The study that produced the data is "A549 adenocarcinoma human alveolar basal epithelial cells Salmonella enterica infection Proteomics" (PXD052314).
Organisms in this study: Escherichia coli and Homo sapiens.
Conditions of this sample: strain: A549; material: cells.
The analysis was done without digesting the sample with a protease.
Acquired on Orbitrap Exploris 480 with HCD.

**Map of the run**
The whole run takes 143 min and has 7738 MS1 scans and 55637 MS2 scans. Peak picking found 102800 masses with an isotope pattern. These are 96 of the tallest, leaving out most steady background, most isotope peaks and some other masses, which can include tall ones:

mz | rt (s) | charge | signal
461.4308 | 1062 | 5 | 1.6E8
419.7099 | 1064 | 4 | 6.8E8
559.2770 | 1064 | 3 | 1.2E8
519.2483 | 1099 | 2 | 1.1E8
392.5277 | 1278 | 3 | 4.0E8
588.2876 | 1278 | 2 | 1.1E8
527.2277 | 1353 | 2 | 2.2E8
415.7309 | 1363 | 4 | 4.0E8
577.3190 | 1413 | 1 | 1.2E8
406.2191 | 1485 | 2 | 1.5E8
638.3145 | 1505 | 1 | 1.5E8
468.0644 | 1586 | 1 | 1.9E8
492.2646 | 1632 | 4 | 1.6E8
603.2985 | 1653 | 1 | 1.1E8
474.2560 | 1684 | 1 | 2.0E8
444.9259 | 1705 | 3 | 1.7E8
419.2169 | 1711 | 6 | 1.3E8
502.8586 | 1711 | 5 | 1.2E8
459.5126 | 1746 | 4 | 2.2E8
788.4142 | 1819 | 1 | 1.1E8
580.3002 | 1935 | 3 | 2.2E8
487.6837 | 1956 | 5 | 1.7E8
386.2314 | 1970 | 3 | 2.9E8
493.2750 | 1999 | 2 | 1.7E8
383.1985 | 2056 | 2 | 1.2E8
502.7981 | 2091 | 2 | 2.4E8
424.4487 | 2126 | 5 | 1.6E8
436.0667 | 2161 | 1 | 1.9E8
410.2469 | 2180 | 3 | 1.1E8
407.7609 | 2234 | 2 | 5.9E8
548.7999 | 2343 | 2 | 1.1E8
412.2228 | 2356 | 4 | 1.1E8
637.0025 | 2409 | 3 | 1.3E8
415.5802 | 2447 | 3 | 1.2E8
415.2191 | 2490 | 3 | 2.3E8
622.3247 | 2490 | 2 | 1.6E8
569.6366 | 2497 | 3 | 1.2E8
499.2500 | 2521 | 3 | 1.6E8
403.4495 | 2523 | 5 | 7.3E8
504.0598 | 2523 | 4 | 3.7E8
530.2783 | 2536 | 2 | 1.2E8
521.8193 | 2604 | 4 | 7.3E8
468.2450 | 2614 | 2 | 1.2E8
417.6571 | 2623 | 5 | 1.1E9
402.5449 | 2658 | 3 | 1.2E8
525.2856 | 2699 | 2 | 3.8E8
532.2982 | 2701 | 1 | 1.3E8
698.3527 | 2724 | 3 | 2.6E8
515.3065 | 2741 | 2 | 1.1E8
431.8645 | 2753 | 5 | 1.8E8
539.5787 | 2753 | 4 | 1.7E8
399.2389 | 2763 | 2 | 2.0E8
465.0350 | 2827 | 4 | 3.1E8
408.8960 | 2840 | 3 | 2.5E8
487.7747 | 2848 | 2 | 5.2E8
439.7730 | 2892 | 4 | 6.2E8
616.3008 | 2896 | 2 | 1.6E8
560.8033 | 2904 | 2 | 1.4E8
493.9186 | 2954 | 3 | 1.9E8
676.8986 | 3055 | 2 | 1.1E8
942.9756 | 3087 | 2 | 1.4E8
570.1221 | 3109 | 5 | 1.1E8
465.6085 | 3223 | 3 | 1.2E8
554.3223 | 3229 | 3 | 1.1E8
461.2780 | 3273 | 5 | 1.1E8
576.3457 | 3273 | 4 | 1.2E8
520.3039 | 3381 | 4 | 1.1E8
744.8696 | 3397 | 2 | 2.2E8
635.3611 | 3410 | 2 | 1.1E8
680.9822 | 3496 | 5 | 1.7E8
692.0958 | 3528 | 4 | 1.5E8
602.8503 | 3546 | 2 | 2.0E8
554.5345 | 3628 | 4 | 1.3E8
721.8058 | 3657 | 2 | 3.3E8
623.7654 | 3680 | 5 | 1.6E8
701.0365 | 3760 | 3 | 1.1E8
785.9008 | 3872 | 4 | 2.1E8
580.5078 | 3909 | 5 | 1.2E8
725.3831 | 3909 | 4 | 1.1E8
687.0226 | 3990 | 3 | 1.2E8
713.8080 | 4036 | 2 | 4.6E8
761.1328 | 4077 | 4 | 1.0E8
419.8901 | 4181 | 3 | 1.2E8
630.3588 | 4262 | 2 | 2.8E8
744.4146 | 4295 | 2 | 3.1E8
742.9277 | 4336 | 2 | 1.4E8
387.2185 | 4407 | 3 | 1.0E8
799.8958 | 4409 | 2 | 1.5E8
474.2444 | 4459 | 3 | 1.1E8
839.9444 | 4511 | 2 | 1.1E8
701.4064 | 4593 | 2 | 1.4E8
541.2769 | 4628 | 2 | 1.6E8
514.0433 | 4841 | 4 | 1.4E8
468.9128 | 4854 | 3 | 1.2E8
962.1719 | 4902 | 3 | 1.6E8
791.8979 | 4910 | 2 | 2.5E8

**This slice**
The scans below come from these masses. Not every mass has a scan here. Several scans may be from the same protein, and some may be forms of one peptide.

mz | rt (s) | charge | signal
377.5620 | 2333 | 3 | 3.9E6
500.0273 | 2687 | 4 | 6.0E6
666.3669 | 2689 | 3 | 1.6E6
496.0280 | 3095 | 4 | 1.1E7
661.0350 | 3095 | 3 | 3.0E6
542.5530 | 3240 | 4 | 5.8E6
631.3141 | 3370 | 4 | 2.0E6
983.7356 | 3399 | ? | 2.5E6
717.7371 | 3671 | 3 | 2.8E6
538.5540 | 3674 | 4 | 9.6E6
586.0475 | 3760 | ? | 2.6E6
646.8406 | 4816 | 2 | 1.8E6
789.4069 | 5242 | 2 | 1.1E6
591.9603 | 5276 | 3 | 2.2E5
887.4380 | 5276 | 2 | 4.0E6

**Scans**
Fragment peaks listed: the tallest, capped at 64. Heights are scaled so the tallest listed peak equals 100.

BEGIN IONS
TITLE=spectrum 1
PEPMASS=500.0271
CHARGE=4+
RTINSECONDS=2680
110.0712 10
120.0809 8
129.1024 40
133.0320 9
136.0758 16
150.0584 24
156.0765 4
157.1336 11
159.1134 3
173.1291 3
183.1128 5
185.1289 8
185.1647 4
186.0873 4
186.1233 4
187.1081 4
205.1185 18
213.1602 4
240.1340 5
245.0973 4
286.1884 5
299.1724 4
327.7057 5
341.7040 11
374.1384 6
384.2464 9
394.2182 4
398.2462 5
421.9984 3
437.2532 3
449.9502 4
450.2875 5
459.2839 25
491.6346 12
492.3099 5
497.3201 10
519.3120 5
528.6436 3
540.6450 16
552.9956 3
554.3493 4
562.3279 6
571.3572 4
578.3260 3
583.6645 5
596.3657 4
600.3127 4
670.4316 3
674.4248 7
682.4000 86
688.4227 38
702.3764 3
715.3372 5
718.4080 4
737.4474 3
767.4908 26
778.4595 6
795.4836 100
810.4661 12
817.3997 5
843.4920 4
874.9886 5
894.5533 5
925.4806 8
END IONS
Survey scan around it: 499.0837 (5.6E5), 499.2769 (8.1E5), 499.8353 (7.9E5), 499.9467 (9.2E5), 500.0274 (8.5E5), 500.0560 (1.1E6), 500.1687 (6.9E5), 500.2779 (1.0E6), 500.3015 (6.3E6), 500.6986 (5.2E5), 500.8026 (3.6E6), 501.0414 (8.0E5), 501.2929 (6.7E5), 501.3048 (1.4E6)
Proposed peptide: ALLKMLKHGRAGVPM[Oxidation]EVM
Assignment confidence: fairly high
Protein: 26S proteasome non-ATPase regulatory subunit 14 (PSMD14, O00487)
Assignments:
y1	150.0584
b2	185.1289
b6	670.4316
b13++	688.4227
b13+++	459.2839
b14+++	491.6346
b15++	810.4661
b15+++	540.6450
b16++	874.9886
b16+++	583.6645
a2	157.1336
internal PM[Oxidation]E	374.1384
imm(H)	110.0712

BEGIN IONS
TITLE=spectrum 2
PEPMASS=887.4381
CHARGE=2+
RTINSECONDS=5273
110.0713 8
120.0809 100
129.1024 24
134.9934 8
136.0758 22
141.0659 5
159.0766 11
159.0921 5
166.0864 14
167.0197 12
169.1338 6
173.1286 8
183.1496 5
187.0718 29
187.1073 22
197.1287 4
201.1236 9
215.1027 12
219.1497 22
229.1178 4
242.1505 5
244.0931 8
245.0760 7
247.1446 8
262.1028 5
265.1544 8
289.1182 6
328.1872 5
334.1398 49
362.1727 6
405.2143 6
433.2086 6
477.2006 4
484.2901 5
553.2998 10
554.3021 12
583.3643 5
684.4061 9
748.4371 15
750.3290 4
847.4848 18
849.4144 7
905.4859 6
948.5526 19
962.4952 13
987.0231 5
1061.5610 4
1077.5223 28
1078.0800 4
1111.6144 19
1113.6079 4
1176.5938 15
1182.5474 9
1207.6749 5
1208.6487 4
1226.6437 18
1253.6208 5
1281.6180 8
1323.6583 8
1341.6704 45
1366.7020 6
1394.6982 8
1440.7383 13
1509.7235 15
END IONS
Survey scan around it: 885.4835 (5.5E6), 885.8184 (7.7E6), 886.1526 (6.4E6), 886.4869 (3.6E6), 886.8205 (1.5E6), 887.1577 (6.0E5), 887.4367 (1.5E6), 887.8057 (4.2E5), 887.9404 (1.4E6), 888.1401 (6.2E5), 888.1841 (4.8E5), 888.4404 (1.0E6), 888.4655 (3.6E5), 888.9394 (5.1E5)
Proposed peptide: GEFVDDYTVRVIDVF
Assignment confidence: high
Protein: 26S proteasome non-ATPase regulatory subunit 14 (PSMD14, O00487)
Assignments:
y1	166.0864
y2	265.1544
y6	748.4371
y8	948.5526
y9	1111.6144
y10	1226.6437
y11	1341.6704
y12	1440.7383
b2	187.0718
b3	334.1398
b4	433.2086
b10	1182.5474
b11	1281.6180
b12	1394.6982
b13	1509.7235
y2-H2O	247.1446
y3-H2O	362.1727
y11-H2O	1323.6583
a2	159.0766
a4	405.2143
a11	1253.6208
a12	1366.7020
internal TV-CO	173.1286
internal VD-CO	187.1073
internal TV	201.1236
internal VD	215.1027
internal ID	229.1178
internal VID	328.1872
internal FVDD	477.2006
internal RVID	484.2901
imm(F)	120.0809
imm(Y)	136.0758

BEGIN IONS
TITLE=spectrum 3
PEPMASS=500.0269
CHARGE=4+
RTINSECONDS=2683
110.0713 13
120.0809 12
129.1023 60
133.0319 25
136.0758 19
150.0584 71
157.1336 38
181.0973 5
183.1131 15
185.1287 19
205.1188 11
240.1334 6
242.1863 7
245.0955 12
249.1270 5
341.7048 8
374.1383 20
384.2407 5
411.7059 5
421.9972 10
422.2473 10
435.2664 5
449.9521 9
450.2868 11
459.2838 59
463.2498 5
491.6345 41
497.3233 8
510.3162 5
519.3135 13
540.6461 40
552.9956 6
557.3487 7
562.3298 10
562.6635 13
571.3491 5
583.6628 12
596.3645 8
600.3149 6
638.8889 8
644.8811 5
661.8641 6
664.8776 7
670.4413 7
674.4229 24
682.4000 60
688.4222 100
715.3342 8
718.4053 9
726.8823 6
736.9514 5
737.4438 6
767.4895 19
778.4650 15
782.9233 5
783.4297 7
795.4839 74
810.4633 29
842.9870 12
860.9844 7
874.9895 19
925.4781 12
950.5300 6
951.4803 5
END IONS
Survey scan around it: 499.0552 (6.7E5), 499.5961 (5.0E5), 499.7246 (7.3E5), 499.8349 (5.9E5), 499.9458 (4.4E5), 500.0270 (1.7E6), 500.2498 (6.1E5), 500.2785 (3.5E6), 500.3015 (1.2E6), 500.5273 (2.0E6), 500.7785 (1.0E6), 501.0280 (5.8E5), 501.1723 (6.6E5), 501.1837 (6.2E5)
Same precursor as scan 1 and at about the same time. Shared peaks include that scan's b13++, b13+++, b14+++, b15++, b15+++, b16++, b16+++ and y1.
Proposed peptide: ALLKMLKHGRAGVPM[Oxidation]EVM
Assignment confidence: high
Protein: 26S proteasome non-ATPase regulatory subunit 14 (PSMD14, O00487)
Assignments:
y1	150.0584
y2	249.1270
b2	185.1287
b5	557.3487
b12++	638.8889
b13++	688.4222
b13+++	459.2838
b14++	736.9514
b14+++	491.6345
b15++	810.4633
b15+++	540.6461
b16++	874.9895
b16+++	583.6628
a2	157.1336
internal LK	242.1863
internal PM[Oxidation]	245.0955
internal PM[Oxidation]E	374.1383
imm(H)	110.0713

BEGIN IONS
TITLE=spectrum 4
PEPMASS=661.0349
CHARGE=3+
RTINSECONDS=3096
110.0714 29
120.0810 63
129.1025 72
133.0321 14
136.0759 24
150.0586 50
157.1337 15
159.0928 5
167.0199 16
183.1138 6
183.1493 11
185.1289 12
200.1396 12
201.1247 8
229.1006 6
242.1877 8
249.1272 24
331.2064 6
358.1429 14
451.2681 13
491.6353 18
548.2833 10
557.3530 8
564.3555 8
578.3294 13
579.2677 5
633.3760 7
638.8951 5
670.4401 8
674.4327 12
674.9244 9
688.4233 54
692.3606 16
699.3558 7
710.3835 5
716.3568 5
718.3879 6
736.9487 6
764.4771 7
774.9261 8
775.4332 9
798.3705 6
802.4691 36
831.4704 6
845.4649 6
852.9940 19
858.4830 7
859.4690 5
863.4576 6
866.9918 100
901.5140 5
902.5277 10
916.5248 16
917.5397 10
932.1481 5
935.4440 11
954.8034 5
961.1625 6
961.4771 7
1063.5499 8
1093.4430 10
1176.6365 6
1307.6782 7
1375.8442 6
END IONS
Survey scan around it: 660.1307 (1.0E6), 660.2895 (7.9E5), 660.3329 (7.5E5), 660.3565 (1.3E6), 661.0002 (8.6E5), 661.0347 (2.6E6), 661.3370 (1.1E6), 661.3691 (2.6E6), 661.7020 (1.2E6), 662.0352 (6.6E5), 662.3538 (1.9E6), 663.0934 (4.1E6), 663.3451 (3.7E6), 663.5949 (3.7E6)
Relative to scan 3, the neutral mass is about 16.00 Da lighter. The peaks in common include scan 3's b2, b5, b12++, b13++, b14++, y1 and y2. Shifted by that mass, divided by the ion's charge: scan 3's b15++ to 802.4691, b16++ to 866.9918.
Proposed peptide: ALLKMLKHGRAGVPMEVM
Assignment confidence: high
Protein: 26S proteasome non-ATPase regulatory subunit 14 (PSMD14, O00487)
Assignments:
y1	150.0586
y2	249.1272
b2	185.1289
b5	557.3530
b6	670.4401
b12++	638.8951
b13	1375.8442
b13++	688.4233
b14++	736.9487
b15++	802.4691
b16++	866.9918
b17++	916.5248
b16-NH3++	858.4830
a2	157.1337
internal PM	229.1006
internal LK	242.1877
internal PME	358.1429
imm(H)	110.0714

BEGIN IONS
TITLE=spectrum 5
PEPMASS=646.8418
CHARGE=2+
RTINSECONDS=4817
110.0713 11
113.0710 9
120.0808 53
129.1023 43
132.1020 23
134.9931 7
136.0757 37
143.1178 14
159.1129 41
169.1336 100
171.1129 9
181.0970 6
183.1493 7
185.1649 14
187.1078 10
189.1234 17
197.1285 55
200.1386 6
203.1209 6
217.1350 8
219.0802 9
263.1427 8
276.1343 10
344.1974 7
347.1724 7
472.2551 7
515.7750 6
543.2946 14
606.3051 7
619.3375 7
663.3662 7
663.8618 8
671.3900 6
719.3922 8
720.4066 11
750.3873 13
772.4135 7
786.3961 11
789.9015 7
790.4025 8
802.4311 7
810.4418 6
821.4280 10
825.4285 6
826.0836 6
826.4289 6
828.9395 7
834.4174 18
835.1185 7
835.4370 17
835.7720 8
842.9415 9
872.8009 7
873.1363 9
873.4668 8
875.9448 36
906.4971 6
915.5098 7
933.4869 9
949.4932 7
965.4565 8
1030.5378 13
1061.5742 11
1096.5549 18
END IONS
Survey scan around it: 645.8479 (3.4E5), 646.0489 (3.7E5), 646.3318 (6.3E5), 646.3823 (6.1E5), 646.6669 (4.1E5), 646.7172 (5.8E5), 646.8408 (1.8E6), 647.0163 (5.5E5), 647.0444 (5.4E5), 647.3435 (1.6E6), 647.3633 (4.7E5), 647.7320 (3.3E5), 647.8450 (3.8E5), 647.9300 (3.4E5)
Proposed peptide: PVFQAKMLDML
Assignment confidence: high
Protein: 26S proteasome non-ATPase regulatory subunit 14 (PSMD14, O00487)
Assignments:
y1	132.1020
y2	263.1427
y6	750.3873
y7	821.4280
y8	949.4932
y9	1096.5549
b2	197.1285
b3	344.1974
b4	472.2551
b5	543.2946
b6	671.3900
b7	802.4311
b8	915.5098
b9	1030.5378
b9++	515.7750
a2	169.1336
internal FQA	347.1724
imm(F)	120.0808

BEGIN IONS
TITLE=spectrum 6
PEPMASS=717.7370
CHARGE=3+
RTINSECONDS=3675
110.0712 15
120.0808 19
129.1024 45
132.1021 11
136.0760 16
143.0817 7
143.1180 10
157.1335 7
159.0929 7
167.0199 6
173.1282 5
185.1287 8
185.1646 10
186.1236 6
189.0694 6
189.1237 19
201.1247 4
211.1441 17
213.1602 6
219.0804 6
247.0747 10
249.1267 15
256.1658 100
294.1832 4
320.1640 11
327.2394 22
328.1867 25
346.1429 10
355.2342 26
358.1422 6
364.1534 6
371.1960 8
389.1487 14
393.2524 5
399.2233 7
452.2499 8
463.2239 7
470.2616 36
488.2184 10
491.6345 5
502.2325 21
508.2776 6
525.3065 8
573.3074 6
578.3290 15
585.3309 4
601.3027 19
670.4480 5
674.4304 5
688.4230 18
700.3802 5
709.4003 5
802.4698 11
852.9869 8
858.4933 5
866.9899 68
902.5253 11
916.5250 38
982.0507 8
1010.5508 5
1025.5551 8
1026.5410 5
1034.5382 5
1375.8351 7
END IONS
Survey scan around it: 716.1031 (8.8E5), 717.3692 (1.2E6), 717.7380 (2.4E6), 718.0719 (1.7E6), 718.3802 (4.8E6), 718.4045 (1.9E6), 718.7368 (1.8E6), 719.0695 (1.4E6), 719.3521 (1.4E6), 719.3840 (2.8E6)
Compared with scan 4, the neutral mass is about 170.11 Da heavier. Shared peaks include scan 4's b2, b13, b13++, b15++, b16++ and b17++. Shifted by that mass: that scan's y1 to 320.1640 (y3 here).
Proposed peptide: ALLKMLKHGRAGVPMEVMGL
Assignment confidence: fairly high
Protein: 26S proteasome non-ATPase regulatory subunit 14 (PSMD14, O00487)
Assignments:
y1	132.1021
y2	189.1237
y3	320.1640
b2	185.1287
b13	1375.8351
b13++	688.4230
b15++	802.4698
b16++	866.9899
b17++	916.5250
b18++	982.0507
b19++	1010.5508
a2	157.1335
internal PME	358.1422
imm(H)	110.0712

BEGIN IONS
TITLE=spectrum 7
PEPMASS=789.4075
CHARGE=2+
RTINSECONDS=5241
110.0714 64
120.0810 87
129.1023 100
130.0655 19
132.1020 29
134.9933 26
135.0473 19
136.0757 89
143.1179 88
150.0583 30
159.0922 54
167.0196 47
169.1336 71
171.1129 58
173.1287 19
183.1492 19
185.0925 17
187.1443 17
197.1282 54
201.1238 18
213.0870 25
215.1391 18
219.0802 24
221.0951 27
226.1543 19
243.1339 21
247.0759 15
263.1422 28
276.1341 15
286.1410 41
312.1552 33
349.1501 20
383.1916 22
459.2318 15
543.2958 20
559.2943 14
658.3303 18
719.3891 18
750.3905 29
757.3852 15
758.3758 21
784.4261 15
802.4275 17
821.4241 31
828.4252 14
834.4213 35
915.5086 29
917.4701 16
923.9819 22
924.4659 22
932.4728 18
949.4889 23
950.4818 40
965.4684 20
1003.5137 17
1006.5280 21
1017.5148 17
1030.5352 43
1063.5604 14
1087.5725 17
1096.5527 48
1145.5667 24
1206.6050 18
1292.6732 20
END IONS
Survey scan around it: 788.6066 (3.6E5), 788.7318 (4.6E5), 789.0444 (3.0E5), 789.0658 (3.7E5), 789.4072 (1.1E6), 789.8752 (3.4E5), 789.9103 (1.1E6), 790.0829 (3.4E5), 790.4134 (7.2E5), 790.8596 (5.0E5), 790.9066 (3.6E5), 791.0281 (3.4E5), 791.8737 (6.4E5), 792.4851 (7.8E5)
Against scan 5, the neutral mass is about 285.13 Da heavier. The peaks in common include scan 5's y1, y2, y6, y7, y8 and y9. Shifted by that mass, divided by the ion's charge: that scan's b4 to 757.3852 (b7 here), b5 to 828.4252 (b8 here), b7 to 1087.5725 (b10 here), b9++ to 658.3303 (b12++ here).
Proposed peptide: AVDPVFQAKMLDML
Assignment confidence: high
Protein: 26S proteasome non-ATPase regulatory subunit 14 (PSMD14, O00487)
Assignments:
y1	132.1020
y2	263.1422
y6	750.3905
y7	821.4241
y8	949.4889
y9	1096.5527
y11	1292.6732
b2	171.1129
b3	286.1410
b4	383.1916
b7	757.3852
b8	828.4252
b10	1087.5725
b12++	658.3303
a2	143.1179
internal VDP	312.1552
internal PVFQA	543.2958
imm(F)	120.0810

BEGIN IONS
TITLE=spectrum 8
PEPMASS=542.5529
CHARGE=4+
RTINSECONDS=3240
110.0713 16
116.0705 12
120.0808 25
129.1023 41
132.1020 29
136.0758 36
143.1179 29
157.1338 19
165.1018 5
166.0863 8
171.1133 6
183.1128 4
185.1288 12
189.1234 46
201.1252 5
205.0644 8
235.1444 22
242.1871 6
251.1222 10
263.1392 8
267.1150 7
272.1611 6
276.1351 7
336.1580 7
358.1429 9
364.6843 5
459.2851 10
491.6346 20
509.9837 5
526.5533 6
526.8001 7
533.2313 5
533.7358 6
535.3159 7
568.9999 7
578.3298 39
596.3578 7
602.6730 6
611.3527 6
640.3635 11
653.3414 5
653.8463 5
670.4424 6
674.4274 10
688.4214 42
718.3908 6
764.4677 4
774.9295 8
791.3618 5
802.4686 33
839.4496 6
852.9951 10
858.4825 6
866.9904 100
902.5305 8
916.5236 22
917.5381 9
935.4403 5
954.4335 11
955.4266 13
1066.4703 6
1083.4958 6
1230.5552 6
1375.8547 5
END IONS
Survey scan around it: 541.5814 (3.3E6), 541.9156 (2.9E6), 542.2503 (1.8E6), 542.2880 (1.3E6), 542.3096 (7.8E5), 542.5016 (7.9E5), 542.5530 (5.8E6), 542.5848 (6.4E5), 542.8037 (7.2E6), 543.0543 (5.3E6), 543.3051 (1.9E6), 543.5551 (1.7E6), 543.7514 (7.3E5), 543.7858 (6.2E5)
Against scan 6, this peptide measures about 15.99 Da heavier. Recurring here: that scan's b2, b13++, b15++, b16++, b17++, y1 and y2. Moved by the same mass: that scan's y3 to 336.1580.
Proposed peptide: ALLKMLKHGRAGVPMEVM[Oxidation]GL
Assignment confidence: fairly high
Protein: 26S proteasome non-ATPase regulatory subunit 14 (PSMD14, O00487)
Assignments:
y1	132.1020
y2	189.1234
y3	336.1580
b2	185.1288
b13++	688.4214
b13+++	459.2851
b14+++	491.6346
b15++	802.4686
b15+++	535.3159
b16++	866.9904
b16+++	578.3298
b17++	916.5236
b17+++	611.3527
y2-H2O	171.1133
y3-CH4SO	272.1611
b16-NH3++	858.4825
a2	157.1338
prec-CH4SO++++	526.5533
internal M[Oxidation]G	205.0644
internal LK	242.1871
internal PME	358.1429
imm(H)	110.0713
prec-CH4SO++++ 13C	526.8001

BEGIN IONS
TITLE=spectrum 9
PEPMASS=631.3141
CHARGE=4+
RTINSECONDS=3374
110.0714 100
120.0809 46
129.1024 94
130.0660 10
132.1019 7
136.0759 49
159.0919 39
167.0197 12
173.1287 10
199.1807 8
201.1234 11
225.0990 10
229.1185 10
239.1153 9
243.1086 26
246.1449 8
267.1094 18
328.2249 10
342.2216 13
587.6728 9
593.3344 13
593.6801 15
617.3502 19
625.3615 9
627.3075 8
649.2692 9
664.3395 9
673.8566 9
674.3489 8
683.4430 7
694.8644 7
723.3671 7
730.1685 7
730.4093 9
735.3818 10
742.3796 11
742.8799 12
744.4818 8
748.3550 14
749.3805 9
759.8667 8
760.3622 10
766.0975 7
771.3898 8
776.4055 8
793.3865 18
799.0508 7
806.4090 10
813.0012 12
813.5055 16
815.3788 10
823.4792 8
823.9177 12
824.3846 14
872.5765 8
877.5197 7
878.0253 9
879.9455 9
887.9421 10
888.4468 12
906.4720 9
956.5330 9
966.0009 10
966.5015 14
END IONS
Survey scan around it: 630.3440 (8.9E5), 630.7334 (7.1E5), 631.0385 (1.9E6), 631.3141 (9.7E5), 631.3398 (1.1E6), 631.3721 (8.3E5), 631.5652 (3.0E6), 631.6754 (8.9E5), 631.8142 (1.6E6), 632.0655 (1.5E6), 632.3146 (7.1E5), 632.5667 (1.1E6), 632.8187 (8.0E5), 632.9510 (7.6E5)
Proposed peptide: KMLDM[Oxidation]LKQTGRPEMVVGWYHS
Assignment confidence: low
Alternative assignments: KM[Oxidation]LDMLKQTGRPEMVVGWYHS [very low]
The fragments leave the site open.
Protein: 26S proteasome non-ATPase regulatory subunit 14 (PSMD14, O00487)
Assignments, assuming the first:
y2	243.1086
y5	649.2692
y6	748.3550
y13++	759.8667
b15++	887.9421
b17++	966.0009
b20+++	806.4090
y2-H2O	225.0990
y14-NH3++	815.3788
imm(H)	110.0714
imm(Y)	136.0759
imm(W)	159.0919
y13++ 13C	760.3622
b15++ 13C	888.4468
b17++ 13C	966.5015

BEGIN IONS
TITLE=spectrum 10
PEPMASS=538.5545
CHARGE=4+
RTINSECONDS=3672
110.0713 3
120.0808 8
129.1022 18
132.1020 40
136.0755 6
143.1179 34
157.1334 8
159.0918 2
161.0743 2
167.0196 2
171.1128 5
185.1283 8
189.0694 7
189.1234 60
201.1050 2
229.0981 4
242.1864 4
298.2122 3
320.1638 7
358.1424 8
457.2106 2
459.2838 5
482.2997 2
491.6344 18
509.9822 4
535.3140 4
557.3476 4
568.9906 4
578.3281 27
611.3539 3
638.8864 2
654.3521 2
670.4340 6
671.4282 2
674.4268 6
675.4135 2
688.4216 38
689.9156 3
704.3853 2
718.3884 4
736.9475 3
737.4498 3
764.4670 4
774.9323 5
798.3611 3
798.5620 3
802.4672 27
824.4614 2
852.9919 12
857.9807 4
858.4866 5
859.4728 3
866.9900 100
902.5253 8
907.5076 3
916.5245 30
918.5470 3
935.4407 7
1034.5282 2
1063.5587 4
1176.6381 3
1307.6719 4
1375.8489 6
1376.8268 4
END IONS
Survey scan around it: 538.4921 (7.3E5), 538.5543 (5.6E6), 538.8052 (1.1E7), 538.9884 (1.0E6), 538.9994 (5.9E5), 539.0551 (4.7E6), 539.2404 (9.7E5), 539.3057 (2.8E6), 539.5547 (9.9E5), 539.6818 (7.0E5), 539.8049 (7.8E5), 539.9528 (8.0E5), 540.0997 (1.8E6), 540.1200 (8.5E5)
Same neutral mass as scan 6, at another charge and at about the same time. Shared peaks include that scan's b2, b13++, b15++, b16++, b17++, y1, y2 and y3.
Proposed peptide: ALLKMLKHGRAGVPMEVMGL
Assignment confidence: high
Protein: 26S proteasome non-ATPase regulatory subunit 14 (PSMD14, O00487)
Assignments:
y1	132.1020
y2	189.1234
y3	320.1638
b2	185.1283
b3	298.2122
b5	557.3476
b6	670.4340
b12++	638.8864
b13++	688.4216
b13+++	459.2838
b14++	736.9475
b14+++	491.6344
b15++	802.4672
b15+++	535.3140
b16++	866.9900
b16+++	578.3281
b17++	916.5245
b17+++	611.3539
y2-H2O	171.1128
b16-H2O++	857.9807
a2	157.1334
internal MG-CO	161.0743
internal MG	189.0694
internal LK	242.1864
internal PME	358.1424
internal VPME	457.2106
imm(H)	110.0713
b14++ 13C	737.4498
b16-H2O++ 13C	858.4866

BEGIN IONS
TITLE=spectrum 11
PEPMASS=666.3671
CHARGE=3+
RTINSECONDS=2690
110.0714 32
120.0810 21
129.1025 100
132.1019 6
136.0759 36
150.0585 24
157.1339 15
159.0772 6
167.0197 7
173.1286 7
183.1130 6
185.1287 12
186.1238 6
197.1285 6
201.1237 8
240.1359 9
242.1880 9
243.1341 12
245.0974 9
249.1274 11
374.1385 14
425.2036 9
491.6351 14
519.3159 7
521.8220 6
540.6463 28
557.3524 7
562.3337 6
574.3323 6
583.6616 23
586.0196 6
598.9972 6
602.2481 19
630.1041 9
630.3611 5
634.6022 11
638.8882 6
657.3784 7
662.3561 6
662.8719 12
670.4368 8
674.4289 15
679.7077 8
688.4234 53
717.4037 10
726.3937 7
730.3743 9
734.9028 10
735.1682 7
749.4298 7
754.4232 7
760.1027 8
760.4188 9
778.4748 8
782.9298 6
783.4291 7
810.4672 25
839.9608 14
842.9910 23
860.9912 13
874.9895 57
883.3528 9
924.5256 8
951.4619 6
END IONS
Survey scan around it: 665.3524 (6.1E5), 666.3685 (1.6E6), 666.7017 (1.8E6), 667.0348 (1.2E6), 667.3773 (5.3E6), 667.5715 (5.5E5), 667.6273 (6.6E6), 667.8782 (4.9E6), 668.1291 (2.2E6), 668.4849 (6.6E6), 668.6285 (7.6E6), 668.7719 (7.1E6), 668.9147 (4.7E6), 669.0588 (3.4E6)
Same neutral mass as scan 1, at another charge and at about the same time. Recurring here: scan 1's b2, b6, b13++, b15++, b16++ and y1.
Proposed peptide: ALLKMLKHGRAGVPM[Oxidation]EVM
Assignment confidence: fairly high
Protein: 26S proteasome non-ATPase regulatory subunit 14 (PSMD14, O00487)
Assignments:
y1	150.0585
y2	249.1274
b2	185.1287
b5	557.3524
b6	670.4368
b12++	638.8882
b13++	688.4234
b15++	810.4672
b16++	874.9895
b17++	924.5256
a2	157.1339
internal PM[Oxidation]E	374.1385
imm(H)	110.0714

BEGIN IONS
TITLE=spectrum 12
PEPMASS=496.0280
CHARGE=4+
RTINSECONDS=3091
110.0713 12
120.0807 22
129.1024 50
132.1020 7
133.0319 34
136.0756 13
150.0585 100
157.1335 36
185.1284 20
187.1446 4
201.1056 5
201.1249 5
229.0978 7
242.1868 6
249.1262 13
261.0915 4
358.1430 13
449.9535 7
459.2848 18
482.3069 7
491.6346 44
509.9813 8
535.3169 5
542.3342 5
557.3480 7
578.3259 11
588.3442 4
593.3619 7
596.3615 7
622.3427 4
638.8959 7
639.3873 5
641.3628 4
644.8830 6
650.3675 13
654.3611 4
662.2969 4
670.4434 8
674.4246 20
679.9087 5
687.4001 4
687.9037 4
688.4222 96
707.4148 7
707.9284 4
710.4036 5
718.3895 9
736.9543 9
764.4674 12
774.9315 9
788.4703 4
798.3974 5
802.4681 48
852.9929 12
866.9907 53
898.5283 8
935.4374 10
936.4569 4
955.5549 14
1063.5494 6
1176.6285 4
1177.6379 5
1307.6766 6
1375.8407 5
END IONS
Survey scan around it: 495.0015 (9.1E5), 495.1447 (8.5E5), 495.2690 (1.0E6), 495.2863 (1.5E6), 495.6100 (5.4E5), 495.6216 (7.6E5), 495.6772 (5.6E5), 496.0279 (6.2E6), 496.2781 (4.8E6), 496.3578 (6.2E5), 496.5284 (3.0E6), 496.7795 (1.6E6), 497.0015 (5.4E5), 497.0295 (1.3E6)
The same neutral mass as scan 4, in a different charge state and at about the same time. Recurring here: scan 4's b12++, b13, b13++, b14++, b15++, b16++, y1 and y2.
Proposed peptide: ALLKMLKHGRAGVPMEVM
Assignment confidence: high
Protein: 26S proteasome non-ATPase regulatory subunit 14 (PSMD14, O00487)
Assignments:
y1	150.0585
y2	249.1262
b2	185.1284
b5	557.3480
b12++	638.8959
b13	1375.8407
b13++	688.4222
b13+++	459.2848
b14++	736.9543
b14+++	491.6346
b15++	802.4681
b15+++	535.3169
b16++	866.9907
b16+++	578.3259
b13-NH3++	679.9087
a2	157.1335
internal LK	242.1868
internal ME	261.0915
internal PME	358.1430
imm(H)	110.0713

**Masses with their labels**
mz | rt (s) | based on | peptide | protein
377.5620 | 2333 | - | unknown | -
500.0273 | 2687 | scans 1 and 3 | ALLKMLKHGRAGVPM[Oxidation]EVM | PSMD14
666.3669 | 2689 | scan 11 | ALLKMLKHGRAGVPM[Oxidation]EVM | PSMD14
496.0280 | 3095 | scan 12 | ALLKMLKHGRAGVPMEVM | PSMD14
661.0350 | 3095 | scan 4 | ALLKMLKHGRAGVPMEVM | PSMD14
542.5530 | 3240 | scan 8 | ALLKMLKHGRAGVPMEVM[Oxidation]GL | PSMD14
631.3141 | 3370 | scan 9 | KMLDM[Oxidation]LKQTGRPEMVVGWYHS (site uncertain) | PSMD14
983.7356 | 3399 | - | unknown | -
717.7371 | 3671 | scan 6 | ALLKMLKHGRAGVPMEVMGL | PSMD14
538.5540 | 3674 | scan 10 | ALLKMLKHGRAGVPMEVMGL | PSMD14
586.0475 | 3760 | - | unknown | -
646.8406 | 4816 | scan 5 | PVFQAKMLDML | PSMD14
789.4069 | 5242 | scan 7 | AVDPVFQAKMLDML | PSMD14
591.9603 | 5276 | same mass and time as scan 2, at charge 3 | GEFVDDYTVRVIDVF | PSMD14
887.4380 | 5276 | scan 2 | GEFVDDYTVRVIDVF | PSMD14

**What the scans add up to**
- Scans 1, 2, 3, 4, 5, 6, 7, 8, 9, 10, 11 and 12: 6 peptides of 26S proteasome non-ATPase regulatory subunit 14 (PSMD14, O00487). These scans cover residues 37-56, 59-73 and 86-114 of its 310 residues.